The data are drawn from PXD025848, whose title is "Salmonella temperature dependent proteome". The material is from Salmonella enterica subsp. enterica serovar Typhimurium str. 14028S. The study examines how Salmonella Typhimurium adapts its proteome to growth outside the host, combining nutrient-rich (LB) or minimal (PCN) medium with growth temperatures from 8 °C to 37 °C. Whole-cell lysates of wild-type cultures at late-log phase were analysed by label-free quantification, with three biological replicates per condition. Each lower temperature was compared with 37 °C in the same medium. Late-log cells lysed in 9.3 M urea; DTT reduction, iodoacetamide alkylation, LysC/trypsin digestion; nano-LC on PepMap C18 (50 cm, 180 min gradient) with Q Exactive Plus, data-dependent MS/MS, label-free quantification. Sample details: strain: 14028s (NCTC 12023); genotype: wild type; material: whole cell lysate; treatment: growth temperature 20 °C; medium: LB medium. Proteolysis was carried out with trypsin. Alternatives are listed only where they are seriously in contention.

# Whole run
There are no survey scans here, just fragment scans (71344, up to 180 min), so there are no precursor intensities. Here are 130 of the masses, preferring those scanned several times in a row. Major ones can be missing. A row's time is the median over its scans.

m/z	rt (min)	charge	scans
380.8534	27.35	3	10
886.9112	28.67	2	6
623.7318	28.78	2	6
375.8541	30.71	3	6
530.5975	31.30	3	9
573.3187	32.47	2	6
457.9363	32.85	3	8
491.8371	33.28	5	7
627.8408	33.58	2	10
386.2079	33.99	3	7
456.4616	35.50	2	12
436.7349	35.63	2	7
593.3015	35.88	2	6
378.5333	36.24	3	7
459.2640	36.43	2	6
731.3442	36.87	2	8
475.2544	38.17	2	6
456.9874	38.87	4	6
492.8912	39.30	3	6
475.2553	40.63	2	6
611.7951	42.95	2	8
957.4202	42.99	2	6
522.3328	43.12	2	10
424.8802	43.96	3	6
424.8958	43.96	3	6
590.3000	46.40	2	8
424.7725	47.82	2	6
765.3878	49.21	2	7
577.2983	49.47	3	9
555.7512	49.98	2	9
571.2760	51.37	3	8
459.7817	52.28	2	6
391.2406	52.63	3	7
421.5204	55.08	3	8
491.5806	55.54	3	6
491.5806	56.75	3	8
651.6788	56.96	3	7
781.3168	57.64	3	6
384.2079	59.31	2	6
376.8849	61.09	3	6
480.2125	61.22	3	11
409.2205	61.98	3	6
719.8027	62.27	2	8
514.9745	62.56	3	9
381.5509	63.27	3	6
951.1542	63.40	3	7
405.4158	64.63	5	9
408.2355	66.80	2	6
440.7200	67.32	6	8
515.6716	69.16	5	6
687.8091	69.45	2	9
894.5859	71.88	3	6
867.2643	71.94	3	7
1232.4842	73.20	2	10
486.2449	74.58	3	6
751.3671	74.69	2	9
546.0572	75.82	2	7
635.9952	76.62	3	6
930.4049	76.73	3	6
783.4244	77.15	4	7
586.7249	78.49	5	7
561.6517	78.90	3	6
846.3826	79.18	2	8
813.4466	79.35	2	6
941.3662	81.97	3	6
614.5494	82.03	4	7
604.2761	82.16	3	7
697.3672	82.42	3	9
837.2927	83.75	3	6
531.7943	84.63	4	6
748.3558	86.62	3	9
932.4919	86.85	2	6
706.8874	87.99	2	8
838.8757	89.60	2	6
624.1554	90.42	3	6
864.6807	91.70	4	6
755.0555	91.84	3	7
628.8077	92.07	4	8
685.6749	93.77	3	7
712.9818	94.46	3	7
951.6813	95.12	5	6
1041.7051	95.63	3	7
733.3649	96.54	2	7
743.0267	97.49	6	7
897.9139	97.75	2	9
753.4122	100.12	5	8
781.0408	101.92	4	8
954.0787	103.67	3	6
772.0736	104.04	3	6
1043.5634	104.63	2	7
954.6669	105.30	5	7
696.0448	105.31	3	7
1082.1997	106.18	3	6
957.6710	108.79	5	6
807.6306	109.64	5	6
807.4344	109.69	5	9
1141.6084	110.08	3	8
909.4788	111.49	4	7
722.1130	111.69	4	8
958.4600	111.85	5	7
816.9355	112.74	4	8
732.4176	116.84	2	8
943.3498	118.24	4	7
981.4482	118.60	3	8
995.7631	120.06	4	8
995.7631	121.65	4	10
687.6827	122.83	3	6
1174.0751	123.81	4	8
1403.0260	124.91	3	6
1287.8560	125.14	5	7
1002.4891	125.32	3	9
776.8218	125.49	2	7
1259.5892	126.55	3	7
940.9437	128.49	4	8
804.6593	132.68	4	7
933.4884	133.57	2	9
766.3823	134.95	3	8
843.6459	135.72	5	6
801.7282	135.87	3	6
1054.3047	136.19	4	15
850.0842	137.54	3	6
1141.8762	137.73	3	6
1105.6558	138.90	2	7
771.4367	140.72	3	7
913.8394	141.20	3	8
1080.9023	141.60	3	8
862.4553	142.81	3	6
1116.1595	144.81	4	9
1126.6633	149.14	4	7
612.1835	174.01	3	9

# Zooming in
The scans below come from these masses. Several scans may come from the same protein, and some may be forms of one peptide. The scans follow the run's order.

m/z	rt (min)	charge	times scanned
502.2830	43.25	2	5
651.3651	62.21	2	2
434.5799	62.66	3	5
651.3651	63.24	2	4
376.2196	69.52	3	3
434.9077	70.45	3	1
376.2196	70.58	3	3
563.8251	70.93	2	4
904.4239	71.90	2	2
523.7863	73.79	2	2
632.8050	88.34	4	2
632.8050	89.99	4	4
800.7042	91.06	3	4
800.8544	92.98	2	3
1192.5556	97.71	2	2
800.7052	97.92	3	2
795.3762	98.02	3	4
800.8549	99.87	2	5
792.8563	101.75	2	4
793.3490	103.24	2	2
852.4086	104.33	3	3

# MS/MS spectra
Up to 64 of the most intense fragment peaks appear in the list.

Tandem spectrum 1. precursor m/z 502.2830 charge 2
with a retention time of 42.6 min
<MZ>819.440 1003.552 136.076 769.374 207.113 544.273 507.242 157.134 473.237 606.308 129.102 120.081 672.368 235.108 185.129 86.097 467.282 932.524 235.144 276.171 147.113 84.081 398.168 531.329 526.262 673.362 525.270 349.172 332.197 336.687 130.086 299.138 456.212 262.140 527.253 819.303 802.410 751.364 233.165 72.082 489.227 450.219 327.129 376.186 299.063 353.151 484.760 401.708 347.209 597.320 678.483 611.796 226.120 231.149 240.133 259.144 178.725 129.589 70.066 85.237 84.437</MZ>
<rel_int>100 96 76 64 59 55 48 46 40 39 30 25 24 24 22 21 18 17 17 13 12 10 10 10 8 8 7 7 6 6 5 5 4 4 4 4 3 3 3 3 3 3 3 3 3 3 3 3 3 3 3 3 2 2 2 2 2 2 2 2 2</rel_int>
Fragment matches: 147.113 y1 +K, 262.140 y2 +D, 376.186 y3 +N, 473.237 y4 +P, 544.273 y5 +A, 672.368 y6 +K, 336.687 y6 2+, 819.440 y7 +F, 932.524 y8 +L, 185.129 b2 +AL, 332.197 b3 +F, 531.329 b5 +KA, 129.102 y1-H2O, 130.086 y1-NH3, 456.212 y4-NH3, 526.262 y5-H2O, 802.410 y7-NH3, 401.708 y7-NH3 2+, 157.134 a2, 1003.552 precursor, 276.171 int FK, 327.129 int PND, 347.209 int FKA, 398.168 int APND, 70.066 imm P, 84.081 imm K-NH3, 86.097 imm L/I, 120.081 imm F
Best candidate: ALFKAPNDK - 99%
Probable co-eluting peptide: AYYVGTDSK, 2+, precursor 502.24. Ions: 235.108 b2, 349.172 y3, 450.219 y4, 507.242 y5, 606.308 y6, 769.374 y7

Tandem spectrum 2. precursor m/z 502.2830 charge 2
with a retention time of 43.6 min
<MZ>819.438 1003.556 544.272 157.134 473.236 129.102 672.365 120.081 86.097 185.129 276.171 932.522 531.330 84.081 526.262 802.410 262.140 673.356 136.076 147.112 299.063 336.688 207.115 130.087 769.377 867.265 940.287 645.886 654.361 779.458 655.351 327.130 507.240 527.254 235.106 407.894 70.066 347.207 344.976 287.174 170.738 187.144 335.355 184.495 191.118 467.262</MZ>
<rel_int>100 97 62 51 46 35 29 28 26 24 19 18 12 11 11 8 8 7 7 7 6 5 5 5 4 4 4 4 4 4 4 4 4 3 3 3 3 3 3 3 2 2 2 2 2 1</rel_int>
The same precursor as scan 1. The peaks in common include that scan's y1, y2, y4, y5, y6, y6 2+, y7 and y8.
Fragment matches: 147.112 y1 +K, 262.140 y2 +D, 473.236 y4 +PN, 544.272 y5 +A, 672.365 y6 +K, 336.688 y6 2+, 819.438 y7 +F, 932.522 y8 +L, 185.129 b2 +AL, 531.330 b5 +FKA, 129.102 y1-H2O, 130.087 y1-NH3, 526.262 y5-H2O, 654.361 y6-H2O, 802.410 y7-NH3, 157.134 a2, 1003.556 precursor, 276.171 int FK, 327.130 int PND, 347.207 int FKA, 70.066 imm P, 84.081 imm K-NH3, 86.097 imm L/I, 120.081 imm F
Best candidate: ALFKAPNDK - 99%

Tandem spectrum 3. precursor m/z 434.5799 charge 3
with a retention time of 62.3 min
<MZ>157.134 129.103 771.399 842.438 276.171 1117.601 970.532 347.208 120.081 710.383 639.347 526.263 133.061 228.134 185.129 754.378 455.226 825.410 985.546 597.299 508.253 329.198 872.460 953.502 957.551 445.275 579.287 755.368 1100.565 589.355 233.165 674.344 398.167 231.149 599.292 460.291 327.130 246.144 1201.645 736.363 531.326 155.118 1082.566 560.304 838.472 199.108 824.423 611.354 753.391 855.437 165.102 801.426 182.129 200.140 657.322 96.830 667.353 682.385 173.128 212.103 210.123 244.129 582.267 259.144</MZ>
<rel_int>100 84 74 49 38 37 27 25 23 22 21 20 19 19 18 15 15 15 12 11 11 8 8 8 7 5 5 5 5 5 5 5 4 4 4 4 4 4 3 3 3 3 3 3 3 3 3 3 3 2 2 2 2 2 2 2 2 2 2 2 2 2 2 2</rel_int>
Relative to scan 1, the neutral mass is about 298.17 Da heavier. The peaks in common include that scan's b2 and b5. Shifted by that mass: that scan's y1 to 445.275 (y4 here), y2 to 560.304 (y5 here), y3 to 674.344 (y6 here), y4 to 771.399 (y7 here), y5 to 842.438 (y8 here).
Fragment matches: 133.061 y1 +N, 246.144 y2 +L, 445.275 y4 +KA, 560.304 y5 +D, 674.344 y6 +N, 771.399 y7 +P, 842.438 y8 +A, 970.532 y9 +K, 1117.601 y10 +F, 185.129 b2 +AL, 460.291 b4 +FK, 531.326 b5 +A, 985.546 b9, 228.134 y2-H2O, 657.322 y6-NH3, 753.391 y7-H2O, 754.378 y7-NH3, 824.423 y8-H2O, 825.410 y8-NH3, 953.502 y9-NH3, 1100.565 y10-NH3, 611.354 b6-NH3, 157.134 a2, 957.551 a9, 200.140 int KA, 212.103 int PN, 244.129 int DK, 276.171 int FK, 327.130 int PND, 347.208 int FKA, 398.167 int APND, 455.226 int PNDK, 526.263 int PNDKA, 639.347 int PNDKAL, 120.081 imm F
Best candidate: ALFKAPNDKALN - 99%

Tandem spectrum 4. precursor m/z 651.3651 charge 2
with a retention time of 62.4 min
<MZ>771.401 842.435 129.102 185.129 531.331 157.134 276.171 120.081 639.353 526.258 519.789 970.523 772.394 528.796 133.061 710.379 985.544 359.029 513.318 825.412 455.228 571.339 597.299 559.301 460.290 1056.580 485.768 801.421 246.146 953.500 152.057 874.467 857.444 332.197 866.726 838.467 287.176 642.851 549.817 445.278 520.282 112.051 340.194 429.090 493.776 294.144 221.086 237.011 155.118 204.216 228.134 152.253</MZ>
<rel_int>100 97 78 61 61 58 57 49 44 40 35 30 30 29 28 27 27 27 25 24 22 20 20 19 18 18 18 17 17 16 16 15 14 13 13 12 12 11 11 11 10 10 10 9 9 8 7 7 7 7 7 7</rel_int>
Same neutral mass as scan 3, at another charge and at about the same time. The peaks in common include that scan's b5, b9, y1, y2, y4, y7, y8 and y9.
Fragment matches: 133.061 y1 +N, 246.146 y2 +L, 445.278 y4 +KA, 771.401 y7 +PND, 842.435 y8 +A, 970.523 y9 +K, 485.768 y9 2+, 559.301 y10 2+ +F, 185.129 b2 +AL, 332.197 b3 +F, 460.290 b4 +K, 531.331 b5 +A, 857.444 b8 +PND, 985.544 b9 +K, 1056.580 b10 +A, 528.796 b10 2+, 228.134 y2-H2O, 825.412 y8-NH3, 953.500 y9-NH3, 513.318 b5-H2O, 519.789 b10-H2O 2+, 520.282 b10-NH3 2+, 157.134 a2, 642.851 precursor-NH3 2+, 276.171 int FK, 455.228 int PNDK, 526.258 int PNDKA, 120.081 imm F
Best candidate: ALFKAPNDKALN - 99%

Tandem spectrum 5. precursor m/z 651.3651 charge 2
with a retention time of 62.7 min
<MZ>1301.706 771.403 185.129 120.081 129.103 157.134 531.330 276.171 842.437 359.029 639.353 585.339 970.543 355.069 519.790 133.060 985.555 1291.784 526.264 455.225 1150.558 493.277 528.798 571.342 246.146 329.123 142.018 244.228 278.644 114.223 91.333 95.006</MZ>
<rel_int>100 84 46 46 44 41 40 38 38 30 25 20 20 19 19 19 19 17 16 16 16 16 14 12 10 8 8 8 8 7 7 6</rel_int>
Same precursor as scan 4 and at about the same time. The peaks in common include scan 4's b5, b9, b10 2+, y1, y2, y7, y8 and y9.
Fragment matches: 133.060 y1 +N, 246.146 y2 +L, 771.403 y7, 842.437 y8 +A, 970.543 y9 +K, 185.129 b2 +AL, 531.330 b5 +FKA, 985.555 b9, 493.277 b9 2+, 528.798 b10 2+ +A, 585.339 b11 2+ +L, 519.790 b10-H2O 2+, 157.134 a2, 276.171 int FK, 455.225 int PNDK, 526.264 int PNDKA, 120.081 imm F
Best candidate: ALFKAPNDKALN - 99%

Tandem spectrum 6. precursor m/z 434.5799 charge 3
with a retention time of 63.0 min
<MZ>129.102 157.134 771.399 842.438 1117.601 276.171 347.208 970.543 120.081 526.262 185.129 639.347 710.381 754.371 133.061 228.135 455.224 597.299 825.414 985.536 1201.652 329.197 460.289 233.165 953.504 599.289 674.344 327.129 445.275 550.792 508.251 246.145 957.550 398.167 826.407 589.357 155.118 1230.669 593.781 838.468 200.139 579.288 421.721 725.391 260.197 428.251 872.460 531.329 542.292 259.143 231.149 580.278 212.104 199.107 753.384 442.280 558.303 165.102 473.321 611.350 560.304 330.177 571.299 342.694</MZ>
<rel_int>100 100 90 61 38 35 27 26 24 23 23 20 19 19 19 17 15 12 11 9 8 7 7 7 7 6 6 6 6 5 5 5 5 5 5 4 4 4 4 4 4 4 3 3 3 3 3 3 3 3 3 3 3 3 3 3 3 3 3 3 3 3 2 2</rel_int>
Same precursor as scan 3. Recurring here: that scan's y2, y4, y5, y6, y7, y8, y9 and y10.
Fragment matches: 133.061 y1 +N, 246.145 y2 +L, 445.275 y4 +KA, 560.304 y5 +D, 674.344 y6 +N, 771.399 y7 +P, 842.438 y8 +A, 421.721 y8 2+, 970.543 y9 +K, 1117.601 y10 +F, 1230.669 y11 +L, 185.129 b2 +AL, 460.289 b4 +FK, 531.329 b5 +A, 985.536 b9, 228.135 y2-H2O, 428.251 y4-NH3, 542.292 y5-H2O, 753.384 y7-H2O, 754.371 y7-NH3, 825.414 y8-NH3, 953.504 y9-NH3, 550.792 y10-NH3 2+, 442.280 b4-H2O, 611.350 b6-NH3, 725.391 b7-NH3, 157.134 a2, 957.550 a9, 200.139 int KA, 212.104 int PN, 276.171 int FK, 327.129 int PND, 347.208 int FKA, 398.167 int APND, 455.224 int PNDK, 526.262 int PNDKA, 639.347 int PNDKAL, 120.081 imm F
Best candidate: ALFKAPNDKALN - 99%

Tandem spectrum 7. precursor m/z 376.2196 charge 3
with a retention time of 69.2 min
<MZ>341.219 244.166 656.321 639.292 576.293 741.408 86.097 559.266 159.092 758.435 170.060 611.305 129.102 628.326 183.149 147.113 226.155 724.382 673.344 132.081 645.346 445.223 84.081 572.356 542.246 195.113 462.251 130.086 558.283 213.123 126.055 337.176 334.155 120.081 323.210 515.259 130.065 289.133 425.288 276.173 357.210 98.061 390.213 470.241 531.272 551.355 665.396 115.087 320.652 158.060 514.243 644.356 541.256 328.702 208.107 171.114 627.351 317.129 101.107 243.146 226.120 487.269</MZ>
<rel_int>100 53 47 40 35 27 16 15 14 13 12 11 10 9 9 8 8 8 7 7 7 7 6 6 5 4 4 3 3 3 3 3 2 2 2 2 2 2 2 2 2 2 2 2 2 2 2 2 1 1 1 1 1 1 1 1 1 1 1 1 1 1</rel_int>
Fragment matches: 147.113 y1 +K, 244.166 y2 +P, 341.219 y3 +P, 171.114 y3 2+, 551.355 y5 +PI, 665.396 y6 +N, 334.155 b2 +WF, 462.251 b3 +K, 576.293 b4 +N, 673.344 b5 +P, 337.176 b5 2+, 129.102 y1-H2O, 130.086 y1-NH3, 226.155 y2-H2O, 323.210 y3-H2O, 445.223 b3-NH3, 558.283 b4-H2O, 559.266 b4-NH3, 656.321 b5-NH3, 195.113 int PP, 243.146 int KN, 276.173 int FK, 390.213 int FKN, 487.269 int FKNP, 84.081 imm K-NH3, 86.097 imm L/I, 101.107 imm K, 120.081 imm F, 159.092 imm W
Best candidate: WFKNPIPPK - 99%

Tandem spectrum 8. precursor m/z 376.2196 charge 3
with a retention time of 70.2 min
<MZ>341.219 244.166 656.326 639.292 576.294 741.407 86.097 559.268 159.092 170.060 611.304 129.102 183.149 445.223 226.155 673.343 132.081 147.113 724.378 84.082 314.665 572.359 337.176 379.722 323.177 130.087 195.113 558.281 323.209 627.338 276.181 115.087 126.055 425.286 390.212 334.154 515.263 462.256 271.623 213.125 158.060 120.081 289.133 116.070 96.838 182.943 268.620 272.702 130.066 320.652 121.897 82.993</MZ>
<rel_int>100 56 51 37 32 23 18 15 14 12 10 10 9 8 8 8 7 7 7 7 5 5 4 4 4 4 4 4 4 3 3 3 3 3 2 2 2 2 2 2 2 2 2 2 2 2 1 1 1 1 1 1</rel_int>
The same precursor as scan 7. Recurring here: scan 7's b2, b3, b4, b5, b5 2+, y1, y2 and y3.
Fragment matches: 147.113 y1 +K, 244.166 y2 +P, 341.219 y3 +P, 276.181 y5 2+ +PI, 334.154 b2 +WF, 462.256 b3 +K, 576.294 b4 +N, 673.343 b5 +P, 337.176 b5 2+, 129.102 y1-H2O, 130.087 y1-NH3, 226.155 y2-H2O, 323.209 y3-H2O, 445.223 b3-NH3, 558.281 b4-H2O, 559.268 b4-NH3, 656.326 b5-NH3, 195.113 int PP, 390.212 int FKN, 84.082 imm K-NH3, 86.097 imm L/I, 120.081 imm F, 159.092 imm W
Best candidate: WFKNPIPPK - 99%

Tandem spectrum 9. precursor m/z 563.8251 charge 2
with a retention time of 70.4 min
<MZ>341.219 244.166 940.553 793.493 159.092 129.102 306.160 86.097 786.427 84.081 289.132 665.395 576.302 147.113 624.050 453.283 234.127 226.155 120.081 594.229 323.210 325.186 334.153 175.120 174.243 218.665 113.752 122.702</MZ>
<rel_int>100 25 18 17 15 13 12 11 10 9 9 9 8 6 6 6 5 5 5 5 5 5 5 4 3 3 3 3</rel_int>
The same neutral mass as scan 7, in a different charge state. Recurring here: that scan's b2, b4, y1, y2, y3 and y6.
Fragment matches: 147.113 y1 +K, 244.166 y2 +P, 341.219 y3 +P, 665.395 y6 +NPI, 793.493 y7 +K, 940.553 y8 +F, 334.153 b2 +WF, 576.302 b4 +KN, 786.427 b6 +PI, 129.102 y1-H2O, 226.155 y2-H2O, 323.210 y3-H2O, 306.160 a2, 325.186 int NPI, 453.283 int KNPI, 84.081 imm K-NH3, 86.097 imm L/I, 120.081 imm F, 159.092 imm W
Best candidate: WFKNPIPPK - 99%

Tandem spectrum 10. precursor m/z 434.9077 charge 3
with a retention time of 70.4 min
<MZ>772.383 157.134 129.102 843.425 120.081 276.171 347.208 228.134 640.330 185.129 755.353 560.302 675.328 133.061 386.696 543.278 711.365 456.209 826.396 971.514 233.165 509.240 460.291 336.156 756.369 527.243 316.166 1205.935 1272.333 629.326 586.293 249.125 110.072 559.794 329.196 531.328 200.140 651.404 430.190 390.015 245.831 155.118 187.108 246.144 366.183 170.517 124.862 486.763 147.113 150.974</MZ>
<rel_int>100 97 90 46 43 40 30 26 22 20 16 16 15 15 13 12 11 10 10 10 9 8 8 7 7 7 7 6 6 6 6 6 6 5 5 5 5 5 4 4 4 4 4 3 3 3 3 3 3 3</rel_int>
Against scan 3, the neutral mass is about 0.98 Da heavier. Shared peaks include that scan's b2, b4, b5, y1, y2 and y5. Moved by the same mass: scan 3's y6 to 675.328, y7 to 772.383, y8 to 843.425, y9 to 971.514.
Fragment matches: 133.061 y1 +N, 246.144 y2 +L, 560.302 y5 +DKA, 675.328 y6 +N(+0.98), 772.383 y7 +P, 386.696 y7 2+, 843.425 y8 +A, 971.514 y9 +K, 559.794 y10 2+ +F, 185.129 b2 +AL, 460.291 b4 +FK, 531.328 b5 +A, 228.134 y2-H2O, 543.278 y5-NH3, 755.353 y7-NH3, 826.396 y8-NH3, 157.134 a2, 200.140 int KA, 276.171 int FK, 347.208 int FKA, 430.190 int N(+0.98)DKA, 456.209 int PN(+0.98)DK, 527.243 int PN(+0.98)DKA, 640.330 int PN(+0.98)DKAL, 120.081 imm F
Best candidate: ALFKAPN(+0.98)DKALN - 99%

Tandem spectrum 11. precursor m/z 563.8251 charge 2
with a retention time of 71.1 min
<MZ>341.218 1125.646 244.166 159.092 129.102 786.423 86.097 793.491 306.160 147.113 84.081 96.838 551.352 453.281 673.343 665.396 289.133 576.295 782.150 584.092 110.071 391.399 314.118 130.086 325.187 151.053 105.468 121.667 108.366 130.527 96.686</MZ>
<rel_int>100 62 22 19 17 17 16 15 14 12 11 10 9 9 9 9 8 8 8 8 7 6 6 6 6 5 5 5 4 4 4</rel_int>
Same precursor as scan 9. The peaks in common include scan 9's b4, b6, y1, y2, y3, y6 and y7.
Fragment matches: 147.113 y1 +K, 244.166 y2 +P, 341.218 y3 +P, 551.352 y5 +PI, 665.396 y6 +N, 793.491 y7 +K, 576.295 b4, 673.343 b5 +P, 786.423 b6 +I, 129.102 y1-H2O, 130.086 y1-NH3, 306.160 a2, 325.187 int NPI, 453.281 int KNPI, 84.081 imm K-NH3, 86.097 imm L/I, 159.092 imm W
Best candidate: WFKNPIPPK - 99%

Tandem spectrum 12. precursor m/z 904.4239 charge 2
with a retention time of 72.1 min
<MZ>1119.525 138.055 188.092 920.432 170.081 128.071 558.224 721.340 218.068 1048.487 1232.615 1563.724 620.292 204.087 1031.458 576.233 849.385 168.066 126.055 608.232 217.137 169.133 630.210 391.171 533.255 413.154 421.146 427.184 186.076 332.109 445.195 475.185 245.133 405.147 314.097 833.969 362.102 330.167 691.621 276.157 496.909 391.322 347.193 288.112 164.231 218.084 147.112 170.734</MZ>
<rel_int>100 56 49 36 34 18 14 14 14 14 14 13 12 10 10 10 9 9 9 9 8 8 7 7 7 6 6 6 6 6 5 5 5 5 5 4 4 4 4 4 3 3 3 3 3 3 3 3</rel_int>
Fragment matches: 147.112 y1 +K, 276.157 y2 +E, 347.193 y3 +A, 533.255 y5 +GE, 620.292 y6 +S, 721.340 y7 +T, 849.385 y8 +Q, 920.432 y9 +A, 1048.487 y10 +Q, 1119.525 y11 +A, 1232.615 y12 +I, 1563.724 y15 +DDT, 245.133 b2 +LM, 475.185 b4 +DD, 576.233 b5 +T, 330.167 y3-NH3, 1031.458 y10-NH3, 558.224 b5-H2O, 217.137 a2, 314.097 int DDT-H2O, 332.109 int DDT, 362.102 int MDD, 445.195 int DDTI
Best candidate: LMDDTIAQAQTSGEAEK - 99%

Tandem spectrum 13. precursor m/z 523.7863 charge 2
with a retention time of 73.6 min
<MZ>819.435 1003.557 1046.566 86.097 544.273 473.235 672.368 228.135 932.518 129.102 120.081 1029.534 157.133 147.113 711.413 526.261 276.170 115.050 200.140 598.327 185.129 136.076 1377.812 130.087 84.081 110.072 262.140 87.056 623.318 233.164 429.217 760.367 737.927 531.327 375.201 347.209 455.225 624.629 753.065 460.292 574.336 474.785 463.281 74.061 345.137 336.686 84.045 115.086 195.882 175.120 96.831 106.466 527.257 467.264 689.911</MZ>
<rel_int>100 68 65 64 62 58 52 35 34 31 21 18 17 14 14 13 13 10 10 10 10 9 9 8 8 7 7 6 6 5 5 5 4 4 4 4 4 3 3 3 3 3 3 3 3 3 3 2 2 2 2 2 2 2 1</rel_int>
Against scan 1, the neutral mass is about 43.01 Da heavier. The peaks in common include scan 1's y1, y2, y4, y5, y6, y6 2+, y7 and y8. Moved by the same mass: scan 1's b2 to 228.135, b3 to 375.201, b5 to 574.336.
Fragment matches: 147.113 y1 +K, 262.140 y2 +D, 473.235 y4 +PN, 544.273 y5 +A, 672.368 y6 +K, 336.686 y6 2+, 819.435 y7 +F, 932.518 y8 +L, 115.050 b1 +(+43.01)-A, 228.135 b2 +L, 375.201 b3 +F, 574.336 b5 +KA, 129.102 y1-H2O, 130.087 y1-NH3, 455.225 y4-H2O, 526.261 y5-H2O, 87.056 a1, 200.140 a2, 347.209 a3, 1046.566 precursor, 276.170 int FK, 460.292 int LFKA, 84.081 imm K-NH3, 86.097 imm L/I, 120.081 imm F
Best candidate: (+43.01)-ALFKAPNDK - 90%

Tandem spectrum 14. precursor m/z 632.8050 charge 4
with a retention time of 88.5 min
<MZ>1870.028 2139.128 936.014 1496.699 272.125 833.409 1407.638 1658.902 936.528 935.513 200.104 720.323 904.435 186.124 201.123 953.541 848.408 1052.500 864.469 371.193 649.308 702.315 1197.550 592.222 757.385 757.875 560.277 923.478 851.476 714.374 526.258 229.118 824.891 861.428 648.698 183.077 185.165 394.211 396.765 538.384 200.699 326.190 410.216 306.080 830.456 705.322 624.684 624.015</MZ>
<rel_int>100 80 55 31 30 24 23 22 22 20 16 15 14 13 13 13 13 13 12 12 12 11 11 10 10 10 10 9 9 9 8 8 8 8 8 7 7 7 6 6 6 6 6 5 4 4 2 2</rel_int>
Fragment matches: 923.478 y7, 1052.500 y8 +E, 649.308 y11 2+ +TSG, 1496.699 y13 +AQ, 848.408 y15 2+ +AQ, 720.323 b6, 833.409 b7 +I, 904.435 b8 +A, 1407.638 y12-H2O, 702.315 b6-H2O
Best candidate: KLM(+15.99)DDTIAQAQTSGEAEKWFDK - 90%

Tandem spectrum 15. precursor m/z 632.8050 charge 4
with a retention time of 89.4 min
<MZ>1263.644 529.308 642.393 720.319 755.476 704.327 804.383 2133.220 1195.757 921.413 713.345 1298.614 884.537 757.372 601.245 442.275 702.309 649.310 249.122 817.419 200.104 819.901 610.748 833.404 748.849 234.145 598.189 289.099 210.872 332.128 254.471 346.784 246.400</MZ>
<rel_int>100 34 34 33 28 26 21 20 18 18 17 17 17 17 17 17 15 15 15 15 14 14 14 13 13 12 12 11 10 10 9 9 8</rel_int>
Same precursor as scan 14. Recurring here: that scan's b6, b7 and y11 2+.
Fragment matches: 649.310 y11 2+, 713.345 y12 2+ +Q, 748.849 y13 2+ +A, 720.319 b6, 833.404 b7 +I, 704.327 y12-H2O 2+, 804.383 y14-NH3 2+, 702.309 b6-H2O
Best candidate: KLM(+15.99)DDTIAQAQTSGEAEKWFDK - 60%; alternatively none of these - 40%

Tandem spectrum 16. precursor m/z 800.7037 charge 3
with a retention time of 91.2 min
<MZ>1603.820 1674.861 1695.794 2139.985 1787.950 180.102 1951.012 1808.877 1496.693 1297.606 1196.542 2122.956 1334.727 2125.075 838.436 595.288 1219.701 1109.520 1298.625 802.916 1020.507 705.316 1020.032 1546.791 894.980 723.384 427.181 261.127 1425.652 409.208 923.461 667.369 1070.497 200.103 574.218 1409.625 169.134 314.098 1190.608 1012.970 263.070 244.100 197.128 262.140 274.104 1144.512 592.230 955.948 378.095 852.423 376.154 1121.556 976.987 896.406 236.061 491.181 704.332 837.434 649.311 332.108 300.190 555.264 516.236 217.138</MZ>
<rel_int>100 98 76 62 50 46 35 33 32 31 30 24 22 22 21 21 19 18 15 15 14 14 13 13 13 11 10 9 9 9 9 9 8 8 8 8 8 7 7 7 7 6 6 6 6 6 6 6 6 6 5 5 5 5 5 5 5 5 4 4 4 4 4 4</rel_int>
Relative to scan 14, the neutral mass is about 128.10 Da lighter. Shared peaks include scan 14's y7, y11 2+ and y13. Moved by the same mass: that scan's b6 to 592.230 (b5 here), b7 to 705.316 (b6 here).
Fragment matches: 262.140 y2 +DK, 409.208 y3 +F, 595.288 y4 +W, 723.384 y5 +K, 852.423 y6 +E, 923.461 y7 +A, 1109.520 y9 +GE, 555.264 y9 2+, 1196.542 y10 +S, 1297.606 y11 +T, 649.311 y11 2+, 1425.652 y12 +Q, 1496.693 y13 +A, 1695.794 y15 +AQ, 1808.877 y16 +I, 1012.970 y18 2+ +DT, 2139.985 y19 +D, 1070.497 y19 2+, 261.127 b2 +LM(+15.99), 376.154 b3 +D, 491.181 b4 +D, 592.230 b5 +T, 705.316 b6 +I, 704.332 y12-H2O 2+, 2122.956 y19-NH3, 197.128 b2-CH4SO, 427.181 b4-CH4SO, 574.218 b5-H2O, 200.103 int AQ, 263.070 int M(+15.99)D, 274.104 int SGE, 314.098 int DDT-H2O, 332.108 int DDT, 378.095 int M(+15.99)DD
Best candidate: LM(+15.99)DDTIAQAQTSGEAEKWFDK - 99%

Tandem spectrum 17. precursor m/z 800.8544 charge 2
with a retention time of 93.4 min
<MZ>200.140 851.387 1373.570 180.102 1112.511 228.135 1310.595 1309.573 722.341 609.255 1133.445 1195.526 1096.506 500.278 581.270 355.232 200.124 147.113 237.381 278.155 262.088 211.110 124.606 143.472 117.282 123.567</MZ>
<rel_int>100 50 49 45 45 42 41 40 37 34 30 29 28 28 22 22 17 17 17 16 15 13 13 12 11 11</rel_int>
Fragment matches: 147.113 y1 +K, 278.155 y2 +M, 609.255 y5 +SDE, 722.341 y6 +L, 851.387 y7 +E, 1112.511 y9 +NF, 1373.570 y11 +NM(+15.99), 228.135 b2 +NL, 1195.526 y10-CH4SO, 1309.573 y11-CH4SO, 211.110 b2-NH3, 200.140 a2, 262.088 int NM(+15.99)
Best candidate: NLNM(+15.99)NFELSDEMK - 99%

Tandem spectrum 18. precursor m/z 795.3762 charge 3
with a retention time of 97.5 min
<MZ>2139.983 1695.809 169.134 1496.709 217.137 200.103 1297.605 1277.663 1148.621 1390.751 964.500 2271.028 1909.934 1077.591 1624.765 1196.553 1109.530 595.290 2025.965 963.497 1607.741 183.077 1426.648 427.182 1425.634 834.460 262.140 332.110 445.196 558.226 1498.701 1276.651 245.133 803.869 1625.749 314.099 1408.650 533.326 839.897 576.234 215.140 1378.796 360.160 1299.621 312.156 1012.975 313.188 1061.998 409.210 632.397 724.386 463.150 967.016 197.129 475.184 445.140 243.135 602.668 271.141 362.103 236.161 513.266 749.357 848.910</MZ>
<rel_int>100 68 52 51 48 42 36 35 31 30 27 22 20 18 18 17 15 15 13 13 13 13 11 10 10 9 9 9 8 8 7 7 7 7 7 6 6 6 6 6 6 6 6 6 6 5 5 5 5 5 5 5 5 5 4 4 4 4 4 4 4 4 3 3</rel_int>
Compared with scan 16, this peptide measures about 15.98 Da lighter. The peaks in common include scan 16's y4, y9, y10, y11, y13, y15, y18 2+ and y19. Shifted by that mass: scan 16's b5 to 576.234.
Fragment matches: 262.140 y2 +DK, 409.210 y3 +F, 595.290 y4 +W, 1109.530 y9, 1196.553 y10 +S, 1297.605 y11 +T, 1496.709 y13 +AQ, 1624.765 y14 +Q, 1695.809 y15 +A, 1909.934 y17 +TI, 1012.975 y18 2+ +D, 2139.983 y19 +D, 2271.028 y20 +M, 245.133 b2 +LM, 360.160 b3 +D, 475.184 b4 +D, 576.234 b5 +T, 1061.998 b19 2+, 1408.650 y12-NH3, 1607.741 y14-NH3, 803.869 y14-H2O 2+, 839.897 y15-NH3 2+, 558.226 b5-H2O, 217.137 a2, 197.129 int TI-H2O, 215.140 int TI, 271.141 int AQA, 314.099 int DDT-H2O, 332.110 int DDT, 362.103 int MDD, 445.196 int DDTI, 463.150 int MDDT
Best candidate: LMDDTIAQAQTSGEAEKWFDK - 99%
Probable co-eluting peptide: AQIEALESDVSTVVK, 2+, precursor 794.93. Ions: 200.103 b2, 313.188 b3, 513.266 b5, 632.397 y6, 834.460 y8, 963.497 y9

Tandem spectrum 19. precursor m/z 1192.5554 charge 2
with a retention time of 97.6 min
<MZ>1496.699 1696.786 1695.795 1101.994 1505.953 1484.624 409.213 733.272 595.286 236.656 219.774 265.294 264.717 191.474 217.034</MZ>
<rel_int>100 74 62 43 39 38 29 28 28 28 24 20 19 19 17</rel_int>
Same neutral mass as scan 18, at another charge and at about the same time. Shared peaks include that scan's y3, y4, y13 and y15.
Fragment matches: 409.213 y3 +FDK, 595.286 y4 +W, 1496.699 y13, 1695.795 y15 +AQ, 1696.786 y15 isotope
Best candidate: LMDDTIAQAQTSGEAEKWFDK - 60%; alternatively none of these - 40%

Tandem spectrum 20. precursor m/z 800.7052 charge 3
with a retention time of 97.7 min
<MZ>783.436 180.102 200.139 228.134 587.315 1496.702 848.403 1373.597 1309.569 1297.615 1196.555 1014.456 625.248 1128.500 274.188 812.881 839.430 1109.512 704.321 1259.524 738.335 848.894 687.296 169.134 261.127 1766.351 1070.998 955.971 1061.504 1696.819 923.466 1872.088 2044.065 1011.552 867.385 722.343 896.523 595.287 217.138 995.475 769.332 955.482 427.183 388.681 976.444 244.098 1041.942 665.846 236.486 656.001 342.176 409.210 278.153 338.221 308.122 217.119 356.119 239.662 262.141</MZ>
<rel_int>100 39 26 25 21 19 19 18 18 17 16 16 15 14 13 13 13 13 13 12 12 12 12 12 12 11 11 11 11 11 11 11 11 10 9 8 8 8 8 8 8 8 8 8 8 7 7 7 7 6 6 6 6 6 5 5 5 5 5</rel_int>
The same precursor as scan 16, but 7 min later. The peaks in common include that scan's y2, y3, y4, y7, y9, y10, y11 and y13.
Fragment matches: 262.141 y2 +DK, 409.210 y3 +F, 595.287 y4 +W, 923.466 y7 +AEK, 1109.512 y9 +GE, 1196.555 y10 +S, 1297.615 y11 +T, 1496.702 y13 +AQ, 812.881 y14 2+ +Q, 848.403 y15 2+ +A, 955.482 y17 2+ +TI, 261.127 b2 +LM(+15.99), 704.321 y12-H2O 2+, 1061.504 y19-H2O 2+, 427.183 b4-CH4SO, 687.296 b6-H2O
Best candidate: LM(+15.99)DDTIAQAQTSGEAEKWFDK - 99%
Probable co-eluting peptide: LLTTC(+57.02)DIPVPTDVR, 2+, precursor 800.43. Ions: 274.188 y2, 587.315 y5, 783.436 y7, 896.523 y8, 1011.552 y9

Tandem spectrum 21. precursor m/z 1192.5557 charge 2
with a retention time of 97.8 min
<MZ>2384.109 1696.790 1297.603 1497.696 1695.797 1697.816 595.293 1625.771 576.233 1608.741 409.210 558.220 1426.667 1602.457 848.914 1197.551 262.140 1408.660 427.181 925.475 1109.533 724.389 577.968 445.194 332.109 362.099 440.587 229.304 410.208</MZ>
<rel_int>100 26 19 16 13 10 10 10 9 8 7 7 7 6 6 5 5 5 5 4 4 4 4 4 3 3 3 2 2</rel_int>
Same neutral mass as scan 18, at another charge and at about the same time. Shared peaks include that scan's b5, y2, y3, y4, y9, y11 and y15.
Fragment matches: 262.140 y2 +DK, 409.210 y3 +F, 595.293 y4 +W, 1109.533 y9, 1297.603 y11 +TS, 1695.797 y15, 576.233 b5, 558.220 b5-H2O, 2384.109 precursor, 332.109 int DDT, 362.099 int MDD, 445.194 int DDTI
Best candidate: LMDDTIAQAQTSGEAEKWFDK - 90%

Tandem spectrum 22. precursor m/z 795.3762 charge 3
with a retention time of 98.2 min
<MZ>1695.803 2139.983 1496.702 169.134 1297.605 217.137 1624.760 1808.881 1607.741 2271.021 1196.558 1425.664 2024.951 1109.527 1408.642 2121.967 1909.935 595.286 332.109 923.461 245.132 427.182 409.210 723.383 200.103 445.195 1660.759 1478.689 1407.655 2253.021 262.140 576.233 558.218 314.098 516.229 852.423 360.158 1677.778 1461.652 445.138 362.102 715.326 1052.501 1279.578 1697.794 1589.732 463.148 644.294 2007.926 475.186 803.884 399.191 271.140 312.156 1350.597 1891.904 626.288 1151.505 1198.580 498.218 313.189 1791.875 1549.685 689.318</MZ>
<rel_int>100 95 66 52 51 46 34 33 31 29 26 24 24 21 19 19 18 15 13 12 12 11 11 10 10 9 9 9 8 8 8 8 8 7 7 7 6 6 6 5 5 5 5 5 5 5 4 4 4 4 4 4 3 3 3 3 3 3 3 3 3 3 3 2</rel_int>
Same precursor as scan 18. Shared peaks include scan 18's y10, y11, y13, y14, y15, y17, y19 and y20.
Fragment matches: 262.140 y2 +DK, 409.210 y3 +F, 595.286 y4 +W, 723.383 y5 +K, 852.423 y6 +E, 923.461 y7 +A, 1052.501 y8 +E, 1109.527 y9 +G, 1196.558 y10 +S, 1297.605 y11 +T, 1425.664 y12 +Q, 1496.702 y13 +A, 1624.760 y14 +Q, 1695.803 y15 +A, 1808.881 y16 +I, 1909.935 y17 +T, 2024.951 y18 +D, 2139.983 y19 +D, 2271.021 y20 +M, 245.132 b2 +LM, 360.158 b3 +D, 475.186 b4 +D, 576.233 b5 +T, 689.318 b6 +I, 1461.652 b14, 1407.655 y12-H2O, 1408.642 y12-NH3, 1478.689 y13-H2O, 1607.741 y14-NH3, 803.884 y14-H2O 2+, 1677.778 y15-H2O, 1891.904 y17-H2O, 2007.926 y18-NH3, 2121.967 y19-H2O, 2253.021 y20-H2O, 558.218 b5-H2O, 217.137 a2, 200.103 int AQ, 271.140 int AQA, 313.189 int IAQ, 314.098 int DDT-H2O, 332.109 int DDT, 362.102 int MDD, 445.195 int DDTI, 463.148 int MDDT
Best candidate: LMDDTIAQAQTSGEAEKWFDK - 99%

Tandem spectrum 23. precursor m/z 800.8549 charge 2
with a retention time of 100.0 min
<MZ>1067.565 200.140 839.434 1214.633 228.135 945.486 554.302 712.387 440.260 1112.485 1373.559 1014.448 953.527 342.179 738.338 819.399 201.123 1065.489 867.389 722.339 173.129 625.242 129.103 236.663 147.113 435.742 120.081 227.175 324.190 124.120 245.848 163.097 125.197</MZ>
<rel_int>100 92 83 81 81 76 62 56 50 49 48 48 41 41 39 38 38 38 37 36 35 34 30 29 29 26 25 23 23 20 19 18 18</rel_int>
The same precursor as scan 17, but 7 min later. A modification may sit on another residue here, which would move the fragments between the two sites. Shared peaks include scan 17's b2, y1 and y11.
Fragment matches: 147.113 y1 +K, 625.242 y5, 738.338 y6 +L, 867.389 y7 +E, 1014.448 y8 +F, 1373.559 y11 +NMN, 228.135 b2 +NL, 342.179 b3 +N, 129.103 y1-H2O, 200.140 a2, 120.081 imm F
Best candidate: NLNMNFELSDEM(+15.99)K - 99%

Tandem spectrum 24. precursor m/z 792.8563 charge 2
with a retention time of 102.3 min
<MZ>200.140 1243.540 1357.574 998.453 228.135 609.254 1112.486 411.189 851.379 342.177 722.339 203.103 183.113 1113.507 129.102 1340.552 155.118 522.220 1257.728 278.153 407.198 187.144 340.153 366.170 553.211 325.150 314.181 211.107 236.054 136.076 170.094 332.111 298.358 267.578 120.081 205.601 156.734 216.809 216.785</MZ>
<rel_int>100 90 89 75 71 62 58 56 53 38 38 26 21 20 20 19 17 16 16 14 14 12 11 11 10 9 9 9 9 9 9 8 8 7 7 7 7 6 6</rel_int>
Relative to scan 17, the neutral mass is about 16.00 Da lighter. The peaks in common include that scan's b2, y2, y5, y6 and y7. Shifted by that mass: that scan's y11 to 1357.574.
Fragment matches: 278.153 y2 +MK, 407.198 y3 +E, 522.220 y4 +D, 609.254 y5 +S, 722.339 y6 +L, 851.379 y7 +E, 998.453 y8 +F, 1112.486 y9 +N, 1243.540 y10 +M, 1357.574 y11 +N, 228.135 b2 +NL, 342.177 b3 +N, 129.102 y1-H2O, 1340.552 y11-NH3, 211.107 b2-NH3, 325.150 b3-NH3, 200.140 a2, 314.181 a3, 332.111 int SDE, 120.081 imm F
Best candidate: NLNMNFELSDEMK - 99%

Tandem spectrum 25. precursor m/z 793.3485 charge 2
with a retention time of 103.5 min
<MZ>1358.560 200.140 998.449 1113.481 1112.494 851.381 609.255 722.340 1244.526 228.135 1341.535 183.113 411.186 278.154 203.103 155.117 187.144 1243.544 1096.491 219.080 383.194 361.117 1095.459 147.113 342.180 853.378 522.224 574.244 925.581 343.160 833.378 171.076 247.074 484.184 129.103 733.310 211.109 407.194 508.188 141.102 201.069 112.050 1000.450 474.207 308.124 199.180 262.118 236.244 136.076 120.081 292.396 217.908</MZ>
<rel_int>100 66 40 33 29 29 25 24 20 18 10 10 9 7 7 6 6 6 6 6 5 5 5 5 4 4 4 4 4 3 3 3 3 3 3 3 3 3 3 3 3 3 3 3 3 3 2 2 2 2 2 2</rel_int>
Compared with scan 24, the neutral mass is about 0.98 Da heavier. The peaks in common include scan 24's y3, y4, y5, y6, y7, y8, y9 and y10. Shifted by that mass: that scan's b3 to 343.160, y11 to 1358.560.
Fragment matches: 147.113 y1 +K, 278.154 y2 +M, 407.194 y3 +E, 522.224 y4 +D, 609.255 y5 +S, 722.340 y6 +L, 851.381 y7 +E, 998.449 y8 +F, 1112.494 y9 +N, 1243.544 y10 +M, 1358.560 y11 +N(+0.98), 228.135 b2 +NL, 343.160 b3 +N(+0.98), 474.207 b4 +M, 129.103 y1-H2O, 833.378 y7-H2O, 1095.459 y9-NH3, 1341.535 y11-NH3, 211.109 b2-NH3, 200.140 a2, 219.080 int N(+0.98)M-CO, 247.074 int N(+0.98)M, 262.118 int NF, 361.117 int N(+0.98)MN, 508.188 int N(+0.98)MNF, 120.081 imm F
Best candidate: NLN(+0.98)MNFELSDEMK - 60%; alternatively NLNMN(+0.98)FELSDEMK - 40%

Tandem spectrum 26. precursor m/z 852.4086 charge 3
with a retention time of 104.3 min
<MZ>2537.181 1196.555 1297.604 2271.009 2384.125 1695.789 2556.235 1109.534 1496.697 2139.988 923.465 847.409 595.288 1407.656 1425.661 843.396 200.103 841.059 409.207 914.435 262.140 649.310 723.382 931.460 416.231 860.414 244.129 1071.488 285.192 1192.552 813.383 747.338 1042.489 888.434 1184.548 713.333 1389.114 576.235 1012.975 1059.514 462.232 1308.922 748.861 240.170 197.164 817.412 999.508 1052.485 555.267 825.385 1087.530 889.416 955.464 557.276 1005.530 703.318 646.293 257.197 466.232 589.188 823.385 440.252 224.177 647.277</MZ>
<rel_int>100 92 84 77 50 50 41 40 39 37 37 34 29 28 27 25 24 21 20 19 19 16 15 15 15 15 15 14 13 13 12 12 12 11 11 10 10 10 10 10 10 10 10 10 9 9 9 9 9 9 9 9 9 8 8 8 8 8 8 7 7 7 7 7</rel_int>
Relative to scan 14, the neutral mass is about 27.01 Da heavier. The peaks in common include that scan's y7, y8, y11 2+ and y13. Shifted by that mass: scan 14's b6 to 747.338, b7 to 860.414, b8 to 931.460.
Fragment matches: 262.140 y2 +DK, 409.207 y3 +F, 595.288 y4 +W, 723.382 y5 +K, 923.465 y7 +AE, 462.232 y7 2+, 1052.485 y8 +E, 1109.534 y9 +G, 555.267 y9 2+, 1196.555 y10 +S, 1297.604 y11 +T, 649.310 y11 2+, 1425.661 y12 +Q, 713.333 y12 2+, 1496.697 y13 +A, 748.861 y13 2+, 1695.789 y15 +AQ, 955.464 y17 2+ +TI, 1012.975 y18 2+ +D, 2139.988 y19 +D, 2271.009 y20 +M, 2384.125 y21 +L, 1192.552 y21 2+, 285.192 b2 +(+43.01)-KL, 416.231 b3 +M, 646.293 b5 +DD, 747.338 b6 +T, 860.414 b7 +I, 931.460 b8 +A, 466.232 b8 2+, 1059.514 b9 +Q, 244.129 y2-H2O, 1407.656 y12-H2O, 200.103 b3-NH3 2+, 843.396 b7-NH3, 914.435 b8-NH3, 1042.489 b9-NH3, 557.276 b10-NH3 2+, 257.197 a2
Best candidate: (+43.01)-KLMDDTIAQAQTSGEAEKWFDK - 90%

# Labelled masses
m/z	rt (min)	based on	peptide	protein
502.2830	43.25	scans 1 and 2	ALFKAPNDK	gltI
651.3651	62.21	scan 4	ALFKAPNDKALN	gltI
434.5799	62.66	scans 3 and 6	ALFKAPNDKALN	gltI
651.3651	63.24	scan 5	ALFKAPNDKALN	gltI
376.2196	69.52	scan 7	WFKNPIPPK	gltI
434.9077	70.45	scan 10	ALFKAPN(+0.98)DKALN	gltI
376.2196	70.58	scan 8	WFKNPIPPK	gltI
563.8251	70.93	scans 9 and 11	WFKNPIPPK	gltI
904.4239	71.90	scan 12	LMDDTIAQAQTSGEAEK	gltI
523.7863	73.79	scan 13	(+43.01)-ALFKAPNDK	gltI
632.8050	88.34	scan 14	KLM(+15.99)DDTIAQAQTSGEAEKWFDK	gltI
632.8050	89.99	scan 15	KLM(+15.99)DDTIAQAQTSGEAEKWFDK (uncertain)	gltI, if the peptide is right
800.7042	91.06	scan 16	LM(+15.99)DDTIAQAQTSGEAEKWFDK	gltI
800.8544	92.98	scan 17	NLNM(+15.99)NFELSDEMK	gltI
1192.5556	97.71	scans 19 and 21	LMDDTIAQAQTSGEAEKWFDK	gltI
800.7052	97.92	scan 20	LM(+15.99)DDTIAQAQTSGEAEKWFDK	gltI
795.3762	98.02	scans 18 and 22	LMDDTIAQAQTSGEAEKWFDK	gltI
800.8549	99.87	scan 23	NLNMNFELSDEM(+15.99)K	gltI
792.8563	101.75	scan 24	NLNMNFELSDEMK	gltI
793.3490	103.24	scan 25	NLN(+0.98)MNFELSDEMK (site uncertain)	gltI
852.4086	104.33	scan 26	(+43.01)-KLMDDTIAQAQTSGEAEKWFDK	gltI

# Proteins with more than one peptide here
- Scans 1, 2, 3, 4, 5, 6, 7, 8, 9, 10, 11, 12, 13, 14, 16, 17, 18, 20, 21, 22, 23, 24, 25 and 26: 7 peptides of Glutamate/aspartate import solute-binding protein (gltI, Q9ZF60). These scans cover residues 247-302 of its 302 residues. Scans 15 and 19 may belong here too.